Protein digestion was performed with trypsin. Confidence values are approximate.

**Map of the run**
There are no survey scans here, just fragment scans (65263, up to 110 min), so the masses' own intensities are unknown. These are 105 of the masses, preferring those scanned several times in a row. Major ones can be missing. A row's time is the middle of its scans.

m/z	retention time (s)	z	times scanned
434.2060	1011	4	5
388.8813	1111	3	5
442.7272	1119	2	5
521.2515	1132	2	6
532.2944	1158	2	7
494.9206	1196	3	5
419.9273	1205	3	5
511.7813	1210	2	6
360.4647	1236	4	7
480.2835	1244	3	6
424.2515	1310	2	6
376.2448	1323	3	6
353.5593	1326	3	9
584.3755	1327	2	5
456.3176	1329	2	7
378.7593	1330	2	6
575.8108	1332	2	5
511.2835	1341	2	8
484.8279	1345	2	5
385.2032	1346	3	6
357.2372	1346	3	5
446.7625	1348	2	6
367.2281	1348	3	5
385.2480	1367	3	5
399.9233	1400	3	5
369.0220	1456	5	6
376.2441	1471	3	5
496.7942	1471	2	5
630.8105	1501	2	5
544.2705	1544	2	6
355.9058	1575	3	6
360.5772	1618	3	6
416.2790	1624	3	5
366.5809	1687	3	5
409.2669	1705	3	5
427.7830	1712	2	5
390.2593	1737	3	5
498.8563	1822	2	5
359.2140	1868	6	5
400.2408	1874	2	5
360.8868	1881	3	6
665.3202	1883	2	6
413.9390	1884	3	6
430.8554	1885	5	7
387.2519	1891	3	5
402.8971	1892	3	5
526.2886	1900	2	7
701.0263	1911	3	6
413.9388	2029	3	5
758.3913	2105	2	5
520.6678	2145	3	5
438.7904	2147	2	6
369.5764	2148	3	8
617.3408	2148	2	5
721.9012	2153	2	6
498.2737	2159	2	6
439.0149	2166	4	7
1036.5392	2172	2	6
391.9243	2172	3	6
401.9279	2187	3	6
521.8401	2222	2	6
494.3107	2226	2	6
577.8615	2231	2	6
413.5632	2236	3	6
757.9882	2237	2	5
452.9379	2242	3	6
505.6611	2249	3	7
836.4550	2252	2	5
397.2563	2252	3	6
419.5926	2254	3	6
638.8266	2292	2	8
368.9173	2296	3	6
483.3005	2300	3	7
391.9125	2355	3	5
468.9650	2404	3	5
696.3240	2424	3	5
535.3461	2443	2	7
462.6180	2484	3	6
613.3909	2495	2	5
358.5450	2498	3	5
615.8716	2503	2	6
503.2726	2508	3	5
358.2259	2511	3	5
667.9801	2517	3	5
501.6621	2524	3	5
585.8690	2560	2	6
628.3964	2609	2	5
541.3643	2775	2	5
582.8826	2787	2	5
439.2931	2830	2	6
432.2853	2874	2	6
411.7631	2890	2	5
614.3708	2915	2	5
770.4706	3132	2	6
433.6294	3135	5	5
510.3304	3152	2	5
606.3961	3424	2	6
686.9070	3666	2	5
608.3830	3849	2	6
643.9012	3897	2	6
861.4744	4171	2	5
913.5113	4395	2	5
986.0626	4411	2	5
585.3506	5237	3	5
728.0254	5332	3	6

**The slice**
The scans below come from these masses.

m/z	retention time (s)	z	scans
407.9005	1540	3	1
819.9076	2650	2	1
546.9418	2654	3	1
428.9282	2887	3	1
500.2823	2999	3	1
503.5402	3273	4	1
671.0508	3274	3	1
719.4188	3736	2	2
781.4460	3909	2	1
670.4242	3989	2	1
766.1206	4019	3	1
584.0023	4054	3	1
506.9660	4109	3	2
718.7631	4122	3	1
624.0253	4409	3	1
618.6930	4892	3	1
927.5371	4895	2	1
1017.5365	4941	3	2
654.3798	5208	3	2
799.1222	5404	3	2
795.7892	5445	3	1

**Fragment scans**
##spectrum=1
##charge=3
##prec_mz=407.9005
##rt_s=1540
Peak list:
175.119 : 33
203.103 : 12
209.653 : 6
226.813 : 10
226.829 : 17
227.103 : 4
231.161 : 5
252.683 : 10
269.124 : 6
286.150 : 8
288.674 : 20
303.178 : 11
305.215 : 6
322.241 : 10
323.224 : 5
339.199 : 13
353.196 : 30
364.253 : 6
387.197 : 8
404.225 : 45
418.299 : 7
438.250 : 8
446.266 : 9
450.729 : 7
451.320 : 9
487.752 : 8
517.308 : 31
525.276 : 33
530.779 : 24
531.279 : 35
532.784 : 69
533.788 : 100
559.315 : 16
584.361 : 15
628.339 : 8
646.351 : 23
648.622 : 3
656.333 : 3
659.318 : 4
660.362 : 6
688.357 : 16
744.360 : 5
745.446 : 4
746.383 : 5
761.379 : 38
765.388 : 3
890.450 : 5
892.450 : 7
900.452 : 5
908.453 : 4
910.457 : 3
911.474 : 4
Identified fragments: {"y(1) +R": 175.119, "y(2) +Q": 303.178, "y(3) +T": 404.225, "y(4) +I": 517.308, "y(5) +E": 646.351, "y(6) +D": 761.379, "b(1)²⁺ +(tmtpro)-R": 231.161, "b(2)²⁺ +D": 288.674, "b(3)²⁺ +E": 353.196, "y(2)-NH3": 286.150, "y(3)-NH3": 387.197, "y(5)-H2O": 628.339, "b(2)-NH3": 559.315, "b(3)-NH3": 688.357, "cleaved tag": 305.215}
Peptide: (tmtpro)-RDEITQR
Estimated probability: 0.99

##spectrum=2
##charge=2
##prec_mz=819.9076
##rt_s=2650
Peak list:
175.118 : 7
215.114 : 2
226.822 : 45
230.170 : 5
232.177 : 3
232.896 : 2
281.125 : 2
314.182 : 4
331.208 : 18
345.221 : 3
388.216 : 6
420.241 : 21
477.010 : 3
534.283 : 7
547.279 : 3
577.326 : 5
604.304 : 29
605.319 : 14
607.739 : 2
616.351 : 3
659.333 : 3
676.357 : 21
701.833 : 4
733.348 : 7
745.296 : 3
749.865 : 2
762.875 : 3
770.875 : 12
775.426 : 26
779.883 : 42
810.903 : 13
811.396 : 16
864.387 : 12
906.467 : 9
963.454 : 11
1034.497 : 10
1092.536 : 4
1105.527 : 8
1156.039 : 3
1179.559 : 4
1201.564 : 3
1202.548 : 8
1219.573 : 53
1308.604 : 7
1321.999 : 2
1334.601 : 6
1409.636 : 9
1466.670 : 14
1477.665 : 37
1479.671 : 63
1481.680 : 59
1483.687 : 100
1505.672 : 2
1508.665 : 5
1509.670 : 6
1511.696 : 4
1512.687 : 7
Identified fragments: {"y(1) +R": 175.118, "y(3) +VG": 331.208, "y(5) +SE": 547.279, "y(6) +G": 604.304, "y(7) +E": 733.348, "y(8) +M": 864.387, "y(9) +V": 963.454, "y(10) +A": 1034.497, "y(11) +A": 1105.527, "y(12) +N": 1219.573, "b(1) +(tmtpro)-D": 420.241, "b(2) +N": 534.283, "b(3) +A": 605.319, "b(4) +A": 676.357, "b(5) +V": 775.426, "b(6) +M": 906.467, "b(8) +EG": 1092.536, "b(9) +S": 1179.559, "b(10) +E": 1308.604, "y(2)-NH3": 215.114, "y(3)-NH3": 314.182, "y(12)-H2O": 1201.564, "y(12)-NH3": 1202.548, "b(4)-NH3": 659.333, "a(3)": 577.326, "p-H2O²⁺": 810.903, "p-NH3²⁺": 811.396}
Peptide: (tmtpro)-DNAAVMEGSEVGR
Estimated probability: 0.99

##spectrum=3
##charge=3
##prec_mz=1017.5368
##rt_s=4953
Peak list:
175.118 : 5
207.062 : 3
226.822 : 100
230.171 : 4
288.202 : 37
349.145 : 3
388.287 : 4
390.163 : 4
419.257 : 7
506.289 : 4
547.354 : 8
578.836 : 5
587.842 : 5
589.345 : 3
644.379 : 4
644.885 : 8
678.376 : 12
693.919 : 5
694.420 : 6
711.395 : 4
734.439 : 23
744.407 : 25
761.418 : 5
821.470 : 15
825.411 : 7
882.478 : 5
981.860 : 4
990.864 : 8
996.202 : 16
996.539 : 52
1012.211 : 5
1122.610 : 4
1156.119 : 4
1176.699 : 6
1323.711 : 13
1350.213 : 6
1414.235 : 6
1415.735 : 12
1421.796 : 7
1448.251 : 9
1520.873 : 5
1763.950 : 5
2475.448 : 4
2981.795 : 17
Identified fragments: {"y(1) +R": 175.118, "y(2) +L": 288.202, "y(6)": 744.407, "y(7) +K(tmtpro)": 1176.699, "y(9) +NM": 1421.796, "y(9)²⁺": 711.395, "y(10) +V": 1520.873, "y(12) +NE": 1763.950, "y(12)²⁺": 882.478, "b(1) +(tmtpro)-N": 419.257, "b(2) +S": 506.289, "b(4) +TA": 678.376, "b(5) +M(ox)": 825.411, "p-CH4SO³⁺": 996.202, "p-CH4SO³⁺+i": 996.539}
Peptide: (tmtpro)-NSTAM(ox)LTTFNEVNMK(tmtpro)PIMDLR
Estimated probability: 0.99

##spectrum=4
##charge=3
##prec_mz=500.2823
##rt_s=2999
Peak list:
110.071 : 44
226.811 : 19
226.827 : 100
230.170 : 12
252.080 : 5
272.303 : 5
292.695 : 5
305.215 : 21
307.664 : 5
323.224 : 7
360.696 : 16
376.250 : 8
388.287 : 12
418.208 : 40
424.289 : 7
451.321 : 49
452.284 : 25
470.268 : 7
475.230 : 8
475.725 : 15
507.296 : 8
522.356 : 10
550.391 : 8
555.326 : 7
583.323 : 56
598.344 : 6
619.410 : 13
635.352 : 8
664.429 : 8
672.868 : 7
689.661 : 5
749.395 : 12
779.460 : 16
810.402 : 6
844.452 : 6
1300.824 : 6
Identified fragments: {"y(1) +K(tmtpro)": 451.321, "y(2) +V": 550.391, "y(3) +N": 664.429, "y(4) +D": 779.460, "b(1) +(tmtpro)-F": 452.284, "b(2) +M": 583.323, "b(3)²⁺ +H": 360.696, "b(4)²⁺ +D": 418.208, "b(5)²⁺ +N": 475.230, "a(1)": 424.289, "a(2)": 555.326, "H immonium": 110.071, "cleaved tag": 305.215}
Peptide: (tmtpro)-FMHDNVK(tmtpro)
Estimated probability: 0.99

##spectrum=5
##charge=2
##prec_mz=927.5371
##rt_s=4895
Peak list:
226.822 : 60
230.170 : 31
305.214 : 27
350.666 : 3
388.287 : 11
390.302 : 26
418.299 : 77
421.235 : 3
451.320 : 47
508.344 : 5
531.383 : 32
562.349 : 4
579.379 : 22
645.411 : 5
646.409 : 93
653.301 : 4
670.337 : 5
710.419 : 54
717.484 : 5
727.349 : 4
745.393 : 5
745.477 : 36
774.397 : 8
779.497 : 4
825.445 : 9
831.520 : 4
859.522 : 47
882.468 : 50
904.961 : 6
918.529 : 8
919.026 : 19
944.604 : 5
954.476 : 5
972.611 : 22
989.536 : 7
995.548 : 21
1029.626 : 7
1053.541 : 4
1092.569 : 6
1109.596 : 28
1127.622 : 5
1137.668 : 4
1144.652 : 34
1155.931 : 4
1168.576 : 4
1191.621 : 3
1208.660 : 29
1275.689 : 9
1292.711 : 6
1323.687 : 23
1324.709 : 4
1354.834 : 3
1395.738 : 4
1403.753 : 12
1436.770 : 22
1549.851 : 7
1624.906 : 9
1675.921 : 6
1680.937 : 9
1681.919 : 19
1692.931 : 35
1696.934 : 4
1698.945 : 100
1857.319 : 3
Identified fragments: {"y(1) +K(tmtpro)": 451.320, "y(2) +Q": 579.379, "y(3) +M": 710.419, "y(4) +D": 825.445, "y(5) +G": 882.468, "y(6) +L": 995.548, "y(7) +N": 1109.596, "y(8) +V": 1208.660, "y(9) +D": 1323.687, "y(10) +I": 1436.770, "b(1) +(tmtpro)-L": 418.299, "b(2) +I": 531.383, "b(3) +D": 646.409, "b(4) +V": 745.477, "b(5) +N": 859.522, "b(6) +L": 972.611, "b(7) +G": 1029.626, "b(8) +D": 1144.652, "b(9) +M": 1275.689, "b(10) +Q": 1403.753, "y(2)-NH3": 562.349, "y(7)-NH3": 1092.569, "b(8)-NH3": 1127.622, "a(1)": 390.302, "a(4)": 717.484, "a(5)": 831.520, "a(6)": 944.604, "p-H2O²⁺": 918.529, "p-NH3²⁺": 919.026, "cleaved tag": 305.214}
Peptide: (tmtpro)-LIDVNLGDMQK(tmtpro)
Estimated probability: 0.99

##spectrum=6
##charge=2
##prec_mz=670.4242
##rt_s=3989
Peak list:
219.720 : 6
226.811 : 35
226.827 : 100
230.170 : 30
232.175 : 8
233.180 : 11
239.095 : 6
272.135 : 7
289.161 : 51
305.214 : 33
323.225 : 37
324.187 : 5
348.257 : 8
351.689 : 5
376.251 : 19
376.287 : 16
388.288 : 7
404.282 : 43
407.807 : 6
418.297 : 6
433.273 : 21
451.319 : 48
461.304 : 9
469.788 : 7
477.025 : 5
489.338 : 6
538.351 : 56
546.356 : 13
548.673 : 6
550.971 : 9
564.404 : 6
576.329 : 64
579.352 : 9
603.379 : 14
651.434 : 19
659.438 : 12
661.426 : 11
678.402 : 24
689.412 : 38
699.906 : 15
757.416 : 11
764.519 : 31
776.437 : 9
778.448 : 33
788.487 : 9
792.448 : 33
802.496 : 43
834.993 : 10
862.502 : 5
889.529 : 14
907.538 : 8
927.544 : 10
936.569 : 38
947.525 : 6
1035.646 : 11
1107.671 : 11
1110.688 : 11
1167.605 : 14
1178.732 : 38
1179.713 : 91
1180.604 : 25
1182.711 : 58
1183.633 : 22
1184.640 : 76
Identified fragments: {"y(1) +K(tmtpro)": 451.319, "y(2) +S": 538.351, "y(3) +I": 651.434, "y(4) +L": 764.519, "y(6) +GD": 936.569, "b(1) +(tmtpro)-V": 404.282, "b(2) +G": 461.304, "b(3) +D": 576.329, "b(4) +L": 689.412, "b(5) +I": 802.496, "b(6) +S": 889.529, "a(1)": 376.287, "cleaved tag": 305.214}
Peptide: (tmtpro)-VGDLISK(tmtpro)
Estimated probability: 0.99

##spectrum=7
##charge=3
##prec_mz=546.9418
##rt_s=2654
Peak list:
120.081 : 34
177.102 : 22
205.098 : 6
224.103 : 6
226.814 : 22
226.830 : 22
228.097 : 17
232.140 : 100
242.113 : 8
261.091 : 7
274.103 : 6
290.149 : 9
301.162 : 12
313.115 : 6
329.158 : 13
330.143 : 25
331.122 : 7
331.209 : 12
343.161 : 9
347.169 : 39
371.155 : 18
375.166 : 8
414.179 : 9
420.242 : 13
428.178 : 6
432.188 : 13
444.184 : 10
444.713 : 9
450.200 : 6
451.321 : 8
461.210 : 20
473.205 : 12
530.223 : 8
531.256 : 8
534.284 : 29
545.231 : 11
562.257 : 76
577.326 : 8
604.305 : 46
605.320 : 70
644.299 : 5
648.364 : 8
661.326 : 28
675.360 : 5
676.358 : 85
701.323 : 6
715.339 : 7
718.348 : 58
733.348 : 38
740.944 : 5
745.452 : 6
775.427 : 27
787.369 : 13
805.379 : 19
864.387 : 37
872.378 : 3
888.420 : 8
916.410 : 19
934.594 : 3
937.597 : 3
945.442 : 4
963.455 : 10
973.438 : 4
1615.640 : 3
The same neutral mass as scan 2, in a different charge state and at about the same time. Shared peaks include that scan's b(3), b(4), b(5), y(3), y(6), y(7), y(8) and y(9).
Identified fragments: {"y(2) +GR": 232.140, "y(3) +V": 331.209, "y(6) +GSE": 604.305, "y(7) +E": 733.348, "y(8) +M": 864.387, "y(9) +V": 963.455, "b(1) +(tmtpro)-D": 420.242, "b(2) +N": 534.284, "b(3) +A": 605.320, "b(4) +A": 676.358, "b(5) +V": 775.427, "y(7)-H2O": 715.339, "y(9)-H2O": 945.442, "a(3)": 577.326, "a(4)": 648.364, "int. ME": 261.091, "int. EGS": 274.103}
Peptide: (tmtpro)-DNAAVMEGSEVGR
Estimated probability: 0.99

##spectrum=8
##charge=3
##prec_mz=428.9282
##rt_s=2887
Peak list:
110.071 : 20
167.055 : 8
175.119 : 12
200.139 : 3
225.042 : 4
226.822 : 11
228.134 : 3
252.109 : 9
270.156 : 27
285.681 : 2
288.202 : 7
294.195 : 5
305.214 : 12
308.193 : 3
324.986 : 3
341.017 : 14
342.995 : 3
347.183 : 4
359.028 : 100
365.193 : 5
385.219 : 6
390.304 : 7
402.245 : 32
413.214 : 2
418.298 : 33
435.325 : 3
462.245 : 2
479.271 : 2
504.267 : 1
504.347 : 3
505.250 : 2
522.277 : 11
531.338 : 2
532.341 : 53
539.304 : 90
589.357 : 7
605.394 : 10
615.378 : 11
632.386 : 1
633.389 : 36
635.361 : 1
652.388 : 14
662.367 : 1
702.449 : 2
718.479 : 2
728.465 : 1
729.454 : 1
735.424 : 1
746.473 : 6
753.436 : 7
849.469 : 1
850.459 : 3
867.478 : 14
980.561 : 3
Identified fragments: {"y(1) +R": 175.119, "y(2) +L": 288.202, "y(3) +N": 402.245, "y(4) +H": 539.304, "y(4)²⁺": 270.156, "y(5) +I": 652.388, "y(6) +T": 753.436, "y(7) +N": 867.478, "b(1) +(tmtpro)-L": 418.298, "b(2) +N": 532.341, "b(3) +T": 633.389, "b(4) +I": 746.473, "y(3)-NH3": 385.219, "y(4)-NH3": 522.277, "y(5)-NH3": 635.361, "y(6)-H2O": 735.424, "y(7)-H2O": 849.469, "y(7)-NH3": 850.459, "b(3)-H2O": 615.378, "b(4)-H2O": 728.465, "a(1)": 390.304, "a(2)": 504.347, "a(3)": 605.394, "a(4)": 718.479, "int. NL-CO": 200.139, "int. NL": 228.134, "int. HN": 252.109, "int. IHN": 365.193, "H immonium": 110.071, "cleaved tag": 305.214}
Peptide: (tmtpro)-LNTIHNLR
Estimated probability: 0.99

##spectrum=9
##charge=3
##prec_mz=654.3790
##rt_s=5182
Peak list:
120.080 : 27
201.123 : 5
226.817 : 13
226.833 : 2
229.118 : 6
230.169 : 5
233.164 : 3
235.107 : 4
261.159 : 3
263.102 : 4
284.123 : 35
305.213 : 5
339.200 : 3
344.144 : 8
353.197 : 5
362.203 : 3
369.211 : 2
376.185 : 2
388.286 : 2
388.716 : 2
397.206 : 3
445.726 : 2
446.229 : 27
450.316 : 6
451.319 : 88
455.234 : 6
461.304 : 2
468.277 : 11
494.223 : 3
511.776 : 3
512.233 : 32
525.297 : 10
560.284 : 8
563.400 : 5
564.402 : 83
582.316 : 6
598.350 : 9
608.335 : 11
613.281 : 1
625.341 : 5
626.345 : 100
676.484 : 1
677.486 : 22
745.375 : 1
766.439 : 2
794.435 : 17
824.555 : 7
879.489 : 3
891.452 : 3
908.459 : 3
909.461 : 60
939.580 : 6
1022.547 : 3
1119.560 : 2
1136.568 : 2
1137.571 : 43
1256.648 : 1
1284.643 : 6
Identified fragments: {"y(1) +K(tmtpro)": 451.319, "y(2) +I": 564.402, "y(3) +L": 677.486, "y(4) +F": 824.555, "y(5) +D": 939.580, "b(1) +(tmtpro)-Y": 468.277, "b(2) +G": 525.297, "b(3) +T": 626.345, "b(5) +PA": 794.435, "b(6) +D": 909.461, "b(7) +I": 1022.547, "b(8) +D": 1137.571, "b(9) +F": 1284.643, "b(3)-H2O": 608.335, "b(6)-H2O": 891.452, "b(8)-H2O": 1119.560, "a(3)": 598.350, "a(5)": 766.439, "a(9)": 1256.648, "int. DI-CO": 201.123, "int. DI": 229.118, "int. FL-CO": 233.164, "int. DF-CO": 235.107, "int. FL": 261.159, "int. DF": 263.102, "int. PAD": 284.123, "int. DID": 344.144, "int. IDF": 376.185, "int. PADI": 397.206, "int. PADID": 512.233, "F immonium": 120.080, "cleaved tag": 305.213}
Peptide: (tmtpro)-YGTPADIDFLIK(tmtpro)
Estimated probability: 0.99

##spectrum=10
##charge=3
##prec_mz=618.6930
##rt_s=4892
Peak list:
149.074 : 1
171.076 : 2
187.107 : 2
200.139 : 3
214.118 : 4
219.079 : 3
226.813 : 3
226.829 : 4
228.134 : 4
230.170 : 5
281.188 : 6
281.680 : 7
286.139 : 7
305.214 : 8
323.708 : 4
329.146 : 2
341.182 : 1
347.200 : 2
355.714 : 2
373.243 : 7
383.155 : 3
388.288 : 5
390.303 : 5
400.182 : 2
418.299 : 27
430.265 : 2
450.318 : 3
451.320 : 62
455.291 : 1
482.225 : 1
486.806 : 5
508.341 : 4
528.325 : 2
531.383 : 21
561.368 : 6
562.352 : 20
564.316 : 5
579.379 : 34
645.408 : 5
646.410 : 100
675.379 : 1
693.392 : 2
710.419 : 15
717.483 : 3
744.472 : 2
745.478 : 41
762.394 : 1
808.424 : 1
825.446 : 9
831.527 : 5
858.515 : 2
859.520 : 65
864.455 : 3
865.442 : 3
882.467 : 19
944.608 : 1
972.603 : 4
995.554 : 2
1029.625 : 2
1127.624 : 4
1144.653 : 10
The same neutral mass as scan 5, at another charge and at about the same time. Recurring here: scan 5's b(7), b(8), y(1), y(2), y(3), y(4), y(5) and y(6).
Identified fragments: {"y(1) +K(tmtpro)": 451.320, "y(2) +Q": 579.379, "y(3) +M": 710.419, "y(3)²⁺": 355.714, "y(4) +D": 825.446, "y(5) +G": 882.467, "y(6) +L": 995.554, "b(1) +(tmtpro)-L": 418.299, "b(2) +I": 531.383, "b(3) +D": 646.410, "b(4) +V": 745.478, "b(5) +N": 859.520, "b(6) +L": 972.603, "b(7) +G": 1029.625, "b(8) +D": 1144.653, "y(2)-H2O": 561.368, "y(2)-NH3": 562.352, "y(2)-NH3²⁺": 281.680, "y(3)-NH3": 693.392, "y(3)-NH3²⁺": 347.200, "y(4)-NH3": 808.424, "y(5)-H2O": 864.455, "y(5)-NH3": 865.442, "b(8)-NH3": 1127.624, "a(1)": 390.303, "a(4)": 717.483, "a(5)": 831.527, "a(6)": 944.608, "int. NL-CO": 200.139, "int. VN": 214.118, "int. NL": 228.134, "int. LGD": 286.139, "int. DVN": 329.146, "int. NLGD": 400.182, "cleaved tag": 305.214}
Peptide: (tmtpro)-LIDVNLGDMQK(tmtpro)
Estimated probability: 0.99

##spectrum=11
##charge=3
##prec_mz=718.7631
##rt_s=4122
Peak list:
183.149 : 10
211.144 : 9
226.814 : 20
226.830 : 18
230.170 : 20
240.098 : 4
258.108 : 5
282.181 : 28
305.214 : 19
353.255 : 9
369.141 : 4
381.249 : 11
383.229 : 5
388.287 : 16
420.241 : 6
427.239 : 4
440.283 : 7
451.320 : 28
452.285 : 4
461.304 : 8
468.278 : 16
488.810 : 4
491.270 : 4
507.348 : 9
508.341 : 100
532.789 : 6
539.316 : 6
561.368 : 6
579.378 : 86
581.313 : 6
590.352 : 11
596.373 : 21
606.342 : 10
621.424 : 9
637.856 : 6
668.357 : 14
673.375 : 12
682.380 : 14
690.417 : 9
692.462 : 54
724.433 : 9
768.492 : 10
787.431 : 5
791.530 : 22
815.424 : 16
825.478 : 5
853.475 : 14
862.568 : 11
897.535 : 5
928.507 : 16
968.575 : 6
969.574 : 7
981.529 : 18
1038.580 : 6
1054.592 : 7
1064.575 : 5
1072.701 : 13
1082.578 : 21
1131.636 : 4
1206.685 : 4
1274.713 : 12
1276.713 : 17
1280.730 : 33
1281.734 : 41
Identified fragments: {"y(1) +K(tmtpro)": 451.320, "y(2) +G": 508.341, "y(3) +A": 579.378, "y(4) +I": 692.462, "y(5) +V": 791.530, "y(6) +A": 862.568, "y(8) +PL": 1072.701, "b(2) +YK(tmtpro)": 596.373, "b(3) +Q": 724.433, "b(4) +E": 853.475, "b(4)²⁺": 427.239, "b(5) +Q": 981.529, "b(5)²⁺": 491.270, "b(6) +T": 1082.578, "b(9)²⁺ +PLA": 682.380, "y(3)-H2O": 561.368, "b(6)-H2O": 1064.575, "b(6)-H2O²⁺": 532.789, "b(7)-H2O²⁺": 581.313, "b(8)-H2O": 1274.713, "b(8)-H2O²⁺": 637.856, "b(9)-H2O²⁺": 673.375, "a(4)": 825.478, "a(6)": 1054.592, "int. PL-CO": 183.149, "int. PL": 211.144, "int. QE-H2O": 240.098, "int. QE": 258.108, "int. PLA": 282.181, "int. PLAV": 381.249, "int. TPLA": 383.229, "cleaved tag": 305.214}
Peptide: YK(tmtpro)QEQTPLAVIAGK(tmtpro)
Estimated probability: 0.99

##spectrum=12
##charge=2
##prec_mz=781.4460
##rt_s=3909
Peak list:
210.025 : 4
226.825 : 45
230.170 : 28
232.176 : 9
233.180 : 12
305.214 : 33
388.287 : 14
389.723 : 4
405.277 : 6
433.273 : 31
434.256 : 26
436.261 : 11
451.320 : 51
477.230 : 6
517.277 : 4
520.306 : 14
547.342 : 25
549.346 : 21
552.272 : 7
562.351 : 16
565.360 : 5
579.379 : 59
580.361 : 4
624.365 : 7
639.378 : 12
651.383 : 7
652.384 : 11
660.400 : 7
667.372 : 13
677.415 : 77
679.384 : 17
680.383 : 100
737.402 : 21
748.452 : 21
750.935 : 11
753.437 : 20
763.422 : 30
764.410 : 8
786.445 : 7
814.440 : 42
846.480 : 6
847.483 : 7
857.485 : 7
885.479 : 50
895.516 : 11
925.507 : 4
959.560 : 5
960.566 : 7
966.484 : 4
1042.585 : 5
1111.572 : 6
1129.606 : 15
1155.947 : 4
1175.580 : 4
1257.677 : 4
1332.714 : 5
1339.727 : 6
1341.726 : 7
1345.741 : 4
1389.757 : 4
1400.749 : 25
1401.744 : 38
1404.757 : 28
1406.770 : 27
Identified fragments: {"y(1) +K(tmtpro)": 451.320, "y(2) +E": 580.361, "y(3) +P": 677.415, "y(4) +A": 748.452, "y(5) +F": 895.516, "y(6) +F": 1042.585, "y(7) +S": 1129.606, "b(1) +(tmtpro)-Q": 433.273, "b(2) +S": 520.306, "b(3) +F": 667.372, "b(4) +F": 814.440, "b(5) +A": 885.479, "b(7) +PE": 1111.572, "y(2)-H2O": 562.351, "a(1)": 405.277, "a(3)": 639.378, "a(4)": 786.445, "a(5)": 857.485, "cleaved tag": 305.214}
Peptide: (tmtpro)-QSFFAPEK(tmtpro)
Estimated probability: 0.99

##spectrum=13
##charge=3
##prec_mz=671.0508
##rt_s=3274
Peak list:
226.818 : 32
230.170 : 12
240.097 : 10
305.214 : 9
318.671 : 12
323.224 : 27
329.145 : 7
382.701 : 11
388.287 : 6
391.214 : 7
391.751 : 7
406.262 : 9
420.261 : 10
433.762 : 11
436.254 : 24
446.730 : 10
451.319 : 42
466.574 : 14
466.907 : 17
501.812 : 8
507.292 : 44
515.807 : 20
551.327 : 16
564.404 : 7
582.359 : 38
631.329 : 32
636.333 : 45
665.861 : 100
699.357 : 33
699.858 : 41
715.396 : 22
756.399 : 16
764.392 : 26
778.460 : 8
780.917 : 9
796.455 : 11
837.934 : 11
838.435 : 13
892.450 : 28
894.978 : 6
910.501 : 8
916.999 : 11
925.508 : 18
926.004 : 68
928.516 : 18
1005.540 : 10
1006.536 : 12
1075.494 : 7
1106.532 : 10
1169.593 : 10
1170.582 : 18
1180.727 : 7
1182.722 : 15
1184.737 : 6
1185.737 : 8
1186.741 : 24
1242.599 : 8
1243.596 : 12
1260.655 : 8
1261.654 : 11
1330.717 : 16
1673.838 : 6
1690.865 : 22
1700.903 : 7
Identified fragments: {"y(1) +K(tmtpro)": 451.319, "y(2) +M": 582.359, "y(4) +DV": 796.455, "y(5) +N": 910.501, "b(3)²⁺ +(tmtpro)-RIA": 323.224, "b(4)²⁺ +H": 391.751, "b(6)²⁺ +TF": 515.807, "b(7)²⁺ +A": 551.327, "b(9) +ND": 1330.717, "b(9)²⁺": 665.861, "b(10)²⁺ +V": 715.396, "b(11)²⁺ +M": 780.917, "b(5)-NH3²⁺": 433.762, "b(6)-NH3²⁺": 507.292, "int. NDV": 329.145, "cleaved tag": 305.214}
Peptide: (tmtpro)-RIAHTFANDVMK(tmtpro)
Estimated probability: 0.99

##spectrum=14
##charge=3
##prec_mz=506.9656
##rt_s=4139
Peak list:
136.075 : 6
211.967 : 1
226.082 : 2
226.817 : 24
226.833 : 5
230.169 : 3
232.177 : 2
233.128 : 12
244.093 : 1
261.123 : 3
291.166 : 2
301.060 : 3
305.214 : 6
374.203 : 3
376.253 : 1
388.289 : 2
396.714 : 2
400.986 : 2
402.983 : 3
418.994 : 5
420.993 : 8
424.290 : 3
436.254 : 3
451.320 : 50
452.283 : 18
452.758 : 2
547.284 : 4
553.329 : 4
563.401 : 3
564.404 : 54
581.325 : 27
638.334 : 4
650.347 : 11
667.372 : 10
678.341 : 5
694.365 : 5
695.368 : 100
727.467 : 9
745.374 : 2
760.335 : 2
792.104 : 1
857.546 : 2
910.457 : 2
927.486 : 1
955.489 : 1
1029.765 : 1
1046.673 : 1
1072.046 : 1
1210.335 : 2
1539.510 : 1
Identified fragments: {"y(1) +K(tmtpro)": 451.320, "y(2) +L": 564.404, "y(3) +Y": 727.467, "b(1) +(tmtpro)-F": 452.283, "b(2) +E": 581.325, "b(3) +N": 695.368, "b(5) +PY": 955.489, "b(3)-NH3": 678.341, "a(1)": 424.290, "a(2)": 553.329, "a(3)": 667.372, "a(5)": 927.486, "int. EN-H2O": 226.082, "int. PY-CO": 233.128, "int. EN": 244.093, "int. PY": 261.123, "Y immonium": 136.075, "cleaved tag": 305.214}
Peptide: (tmtpro)-FENPYLK(tmtpro)
Estimated probability: 0.99

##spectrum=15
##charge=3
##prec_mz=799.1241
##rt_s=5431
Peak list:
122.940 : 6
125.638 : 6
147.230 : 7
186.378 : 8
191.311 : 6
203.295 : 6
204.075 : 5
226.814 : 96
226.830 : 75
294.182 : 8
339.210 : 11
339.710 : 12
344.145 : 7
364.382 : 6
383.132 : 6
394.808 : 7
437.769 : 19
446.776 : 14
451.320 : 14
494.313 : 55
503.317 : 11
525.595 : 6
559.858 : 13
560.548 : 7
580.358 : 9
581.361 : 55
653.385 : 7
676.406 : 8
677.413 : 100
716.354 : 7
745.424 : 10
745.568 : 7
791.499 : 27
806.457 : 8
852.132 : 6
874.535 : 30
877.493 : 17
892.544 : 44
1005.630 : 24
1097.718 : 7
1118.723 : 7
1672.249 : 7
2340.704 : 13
Identified fragments: {"y(1) +K(tmtpro)": 451.320, "y(2) +E": 580.358, "y(3) +P": 677.413, "y(3)²⁺": 339.210, "y(4) +E": 806.457, "y(5) +A": 877.493, "b(2) +(tmtpro)-YI": 581.361, "b(4) +PL": 791.499, "b(5) +T": 892.544, "b(6) +I": 1005.630, "b(7) +L": 1118.723, "b(5)-H2O": 874.535, "int. LDD": 344.145, "int. PLTILD": 653.385}
Peptide: (tmtpro)-YIPLTILDDAVAEPEK(tmtpro)
Estimated probability: 0.99

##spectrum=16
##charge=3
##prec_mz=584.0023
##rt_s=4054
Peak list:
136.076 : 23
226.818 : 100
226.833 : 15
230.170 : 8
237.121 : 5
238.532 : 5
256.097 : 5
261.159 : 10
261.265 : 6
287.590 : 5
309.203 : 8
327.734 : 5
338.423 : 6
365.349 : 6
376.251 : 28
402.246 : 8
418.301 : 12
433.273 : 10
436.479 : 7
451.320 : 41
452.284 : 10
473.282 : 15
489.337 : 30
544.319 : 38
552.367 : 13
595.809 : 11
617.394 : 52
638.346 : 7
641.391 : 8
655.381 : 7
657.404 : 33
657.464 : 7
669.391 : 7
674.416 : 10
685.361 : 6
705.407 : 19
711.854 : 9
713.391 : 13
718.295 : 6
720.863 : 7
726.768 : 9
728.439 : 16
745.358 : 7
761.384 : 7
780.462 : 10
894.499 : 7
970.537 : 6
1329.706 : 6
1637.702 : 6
Identified fragments: {"y(3) +LNR": 402.246, "y(4) +A": 473.282, "y(5) +A": 544.319, "y(6) +I": 657.404, "y(7) +A": 728.439, "y(9) +NQ": 970.537, "b(1) +(tmtpro)-A": 376.251, "b(2) +I": 489.337, "b(3) +Q": 617.394, "b(4) +Y": 780.462, "b(5) +N": 894.499, "Y immonium": 136.076}
Peptide: (tmtpro)-AIQYNQAIAALNR
Estimated probability: 0.99

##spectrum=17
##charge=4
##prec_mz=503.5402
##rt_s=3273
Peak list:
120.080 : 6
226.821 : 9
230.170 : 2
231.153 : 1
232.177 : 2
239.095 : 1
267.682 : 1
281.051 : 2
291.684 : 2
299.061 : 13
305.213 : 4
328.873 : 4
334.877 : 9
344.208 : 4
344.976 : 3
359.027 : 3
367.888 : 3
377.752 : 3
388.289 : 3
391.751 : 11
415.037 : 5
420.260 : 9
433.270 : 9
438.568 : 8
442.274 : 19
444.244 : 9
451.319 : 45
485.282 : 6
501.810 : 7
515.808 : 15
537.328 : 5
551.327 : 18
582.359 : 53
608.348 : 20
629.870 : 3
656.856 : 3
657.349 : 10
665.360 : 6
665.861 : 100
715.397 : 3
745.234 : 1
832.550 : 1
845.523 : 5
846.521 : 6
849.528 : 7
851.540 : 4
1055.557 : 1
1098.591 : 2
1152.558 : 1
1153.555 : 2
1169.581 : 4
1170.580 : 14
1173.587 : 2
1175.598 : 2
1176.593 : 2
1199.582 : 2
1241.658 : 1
Same neutral mass as scan 13, in a different charge state and at about the same time. Shared peaks include that scan's b(4)²⁺, b(6)²⁺, b(7)²⁺, b(9)²⁺, b(10)²⁺, y(1) and y(2).
Identified fragments: {"y(1) +K(tmtpro)": 451.319, "y(2) +M": 582.359, "y(2)²⁺": 291.684, "b(4)²⁺": 391.751, "b(5)²⁺ +T": 442.274, "b(6)²⁺ +F": 515.808, "b(6)³⁺": 344.208, "b(7)²⁺ +A": 551.327, "b(7)³⁺": 367.888, "b(8)²⁺ +N": 608.348, "b(9)²⁺ +D": 665.861, "b(9)³⁺": 444.244, "b(10)²⁺ +V": 715.397, "b(5)-H2O²⁺": 433.270, "b(9)-H2O²⁺": 656.856, "b(9)-NH3²⁺": 657.349, "F immonium": 120.080, "cleaved tag": 305.213}
Peptide: (tmtpro)-RIAHTFANDVMK(tmtpro)
Estimated probability: 0.99

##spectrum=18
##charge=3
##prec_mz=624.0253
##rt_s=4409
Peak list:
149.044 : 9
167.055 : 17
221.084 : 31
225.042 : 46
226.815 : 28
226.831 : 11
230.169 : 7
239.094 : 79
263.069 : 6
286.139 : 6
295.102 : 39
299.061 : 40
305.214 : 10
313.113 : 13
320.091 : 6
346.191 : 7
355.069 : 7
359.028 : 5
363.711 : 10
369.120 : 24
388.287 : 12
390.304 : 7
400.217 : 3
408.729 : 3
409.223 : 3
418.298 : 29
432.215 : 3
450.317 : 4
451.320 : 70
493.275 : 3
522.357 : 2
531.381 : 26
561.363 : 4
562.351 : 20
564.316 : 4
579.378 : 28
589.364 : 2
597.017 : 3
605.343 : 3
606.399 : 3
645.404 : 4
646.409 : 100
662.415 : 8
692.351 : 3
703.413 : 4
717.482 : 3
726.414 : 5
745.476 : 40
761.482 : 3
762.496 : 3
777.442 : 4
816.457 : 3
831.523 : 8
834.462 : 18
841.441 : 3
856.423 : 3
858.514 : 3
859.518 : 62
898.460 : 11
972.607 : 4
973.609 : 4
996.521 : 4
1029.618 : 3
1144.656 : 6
Against scan 5, this peptide measures about 15.99 Da heavier. Recurring here: that scan's b(3), b(4), b(5), b(6), b(7), b(8), y(1) and y(2). Shifted by that mass: scan 5's y(3) to 726.414, y(4) to 841.441, y(5) to 898.460.
Identified fragments: {"y(1) +K(tmtpro)": 451.320, "y(2) +Q": 579.378, "y(3) +M(ox)": 726.414, "y(3)²⁺": 363.711, "y(4) +D": 841.441, "y(5) +G": 898.460, "b(1) +(tmtpro)-L": 418.298, "b(2) +I": 531.381, "b(3) +D": 646.409, "b(4) +V": 745.476, "b(5) +N": 859.518, "b(6) +L": 972.607, "b(7) +G": 1029.618, "b(8) +D": 1144.656, "y(2)-H2O": 561.363, "y(2)-NH3": 562.351, "y(3)-CH4SO": 662.415, "y(4)-CH4SO": 777.442, "y(5)-CH4SO": 834.462, "a(1)": 390.304, "a(4)": 717.482, "a(5)": 831.523, "int. DM(ox)": 263.069, "int. LGD": 286.139, "int. GDM(ox)": 320.091, "cleaved tag": 305.214, "b(6)+i": 973.609}
Peptide: (tmtpro)-LIDVNLGDM(ox)QK(tmtpro)
Estimated probability: 0.99

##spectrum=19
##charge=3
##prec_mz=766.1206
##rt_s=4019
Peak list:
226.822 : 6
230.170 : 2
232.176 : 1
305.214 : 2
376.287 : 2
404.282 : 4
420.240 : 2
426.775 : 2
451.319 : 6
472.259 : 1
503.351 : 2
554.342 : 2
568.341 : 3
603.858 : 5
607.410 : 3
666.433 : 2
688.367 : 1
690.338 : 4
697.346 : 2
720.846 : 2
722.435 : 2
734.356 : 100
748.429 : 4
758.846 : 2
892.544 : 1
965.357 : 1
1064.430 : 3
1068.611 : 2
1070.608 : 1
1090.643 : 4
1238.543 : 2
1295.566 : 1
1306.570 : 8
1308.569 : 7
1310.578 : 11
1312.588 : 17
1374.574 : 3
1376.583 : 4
Identified fragments: {"y(1) +K(tmtpro)": 451.319, "y(3) +GV": 607.410, "y(4) +D": 722.435, "y(6) +GI": 892.544, "y(8) +PT": 1090.643, "b(1) +(tmtpro)-D": 420.240, "b(2)²⁺ +K(tmtpro)": 426.775, "b(4)²⁺ +PW": 568.341, "b(5)²⁺ +A": 603.858, "cleaved tag": 305.214}
Peptide: (tmtpro)-DK(tmtpro)PWAPTGIDGVK(tmtpro)
Estimated probability: 0.90

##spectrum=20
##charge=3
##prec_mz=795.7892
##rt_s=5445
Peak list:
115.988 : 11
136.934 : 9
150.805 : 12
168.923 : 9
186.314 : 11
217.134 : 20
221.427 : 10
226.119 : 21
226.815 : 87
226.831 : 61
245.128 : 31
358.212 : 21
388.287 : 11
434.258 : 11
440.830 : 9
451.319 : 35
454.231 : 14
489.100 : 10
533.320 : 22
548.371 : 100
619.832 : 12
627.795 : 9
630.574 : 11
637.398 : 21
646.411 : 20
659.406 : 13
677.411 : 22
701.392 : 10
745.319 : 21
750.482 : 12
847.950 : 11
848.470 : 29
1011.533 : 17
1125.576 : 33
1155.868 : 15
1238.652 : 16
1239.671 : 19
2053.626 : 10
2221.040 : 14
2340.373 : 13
Identified fragments: {"y(1) +K(tmtpro)": 451.319, "y(2) +P": 548.371, "y(3) +E": 677.411, "b(1) +(tmtpro)-E": 434.258, "b(2) +V": 533.320, "b(3) +L": 646.411, "b(5) +SD": 848.470, "b(6) +Y": 1011.533, "b(7) +N": 1125.576, "b(8) +L": 1238.652, "y(3)-H2O": 659.406, "int. LPF": 358.212}
Peptide: (tmtpro)-EVLSDYNLPFLLEPK(tmtpro)
Estimated probability: 0.99

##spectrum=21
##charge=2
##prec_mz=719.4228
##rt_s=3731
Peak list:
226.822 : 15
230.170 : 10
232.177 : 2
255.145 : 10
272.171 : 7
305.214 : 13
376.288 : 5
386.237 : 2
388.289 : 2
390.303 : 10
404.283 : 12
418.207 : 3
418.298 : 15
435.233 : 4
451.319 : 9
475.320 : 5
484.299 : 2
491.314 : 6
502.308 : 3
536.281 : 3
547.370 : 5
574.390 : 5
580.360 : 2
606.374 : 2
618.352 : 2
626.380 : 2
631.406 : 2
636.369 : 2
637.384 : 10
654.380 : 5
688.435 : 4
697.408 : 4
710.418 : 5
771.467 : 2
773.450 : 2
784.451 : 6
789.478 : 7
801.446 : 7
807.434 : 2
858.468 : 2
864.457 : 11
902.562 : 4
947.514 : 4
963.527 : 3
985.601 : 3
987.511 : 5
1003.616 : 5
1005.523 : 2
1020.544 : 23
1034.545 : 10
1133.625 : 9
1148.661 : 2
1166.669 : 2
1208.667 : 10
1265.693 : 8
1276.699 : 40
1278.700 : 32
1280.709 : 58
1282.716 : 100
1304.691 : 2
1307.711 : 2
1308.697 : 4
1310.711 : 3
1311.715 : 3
Identified fragments: {"y(2) +PR": 272.171, "y(3) +Y": 435.233, "y(4) +T": 536.281, "y(7) +GTI": 807.434, "y(8) +G": 864.457, "y(9) +V": 963.527, "y(10) +G": 1020.544, "b(1) +(tmtpro)-I": 418.298, "b(2) +G": 475.320, "b(3) +V": 574.390, "b(4) +G": 631.406, "b(5) +G": 688.435, "b(6) +T": 789.478, "b(7) +I": 902.562, "b(8) +T": 1003.616, "b(9) +Y": 1166.669, "y(2)-NH3": 255.145, "y(3)-NH3": 418.207, "b(6)-H2O": 771.467, "b(8)-H2O": 985.601, "b(9)-H2O": 1148.661, "a(1)": 390.303, "p-H2O²⁺": 710.418, "cleaved tag": 305.214}
Peptide: (tmtpro)-IGVGGTITYPR
Estimated probability: 0.99

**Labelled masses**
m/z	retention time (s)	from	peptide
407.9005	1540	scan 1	(tmtpro)-RDEITQR
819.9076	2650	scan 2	(tmtpro)-DNAAVMEGSEVGR
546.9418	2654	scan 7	(tmtpro)-DNAAVMEGSEVGR
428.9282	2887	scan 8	(tmtpro)-LNTIHNLR
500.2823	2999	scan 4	(tmtpro)-FMHDNVK(tmtpro)
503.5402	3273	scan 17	(tmtpro)-RIAHTFANDVMK(tmtpro)
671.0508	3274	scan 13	(tmtpro)-RIAHTFANDVMK(tmtpro)
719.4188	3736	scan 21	(tmtpro)-IGVGGTITYPR
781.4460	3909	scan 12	(tmtpro)-QSFFAPEK(tmtpro)
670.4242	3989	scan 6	(tmtpro)-VGDLISK(tmtpro)
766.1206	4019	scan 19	(tmtpro)-DK(tmtpro)PWAPTGIDGVK(tmtpro)
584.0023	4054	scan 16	(tmtpro)-AIQYNQAIAALNR
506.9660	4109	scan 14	(tmtpro)-FENPYLK(tmtpro)
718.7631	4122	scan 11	YK(tmtpro)QEQTPLAVIAGK(tmtpro)
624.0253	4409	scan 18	(tmtpro)-LIDVNLGDM(ox)QK(tmtpro)
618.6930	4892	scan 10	(tmtpro)-LIDVNLGDMQK(tmtpro)
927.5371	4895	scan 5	(tmtpro)-LIDVNLGDMQK(tmtpro)
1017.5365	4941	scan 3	(tmtpro)-NSTAM(ox)LTTFNEVNMK(tmtpro)PIMDLR
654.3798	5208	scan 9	(tmtpro)-YGTPADIDFLIK(tmtpro)
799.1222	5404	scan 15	(tmtpro)-YIPLTILDDAVAEPEK(tmtpro)
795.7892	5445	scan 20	(tmtpro)-EVLSDYNLPFLLEPK(tmtpro)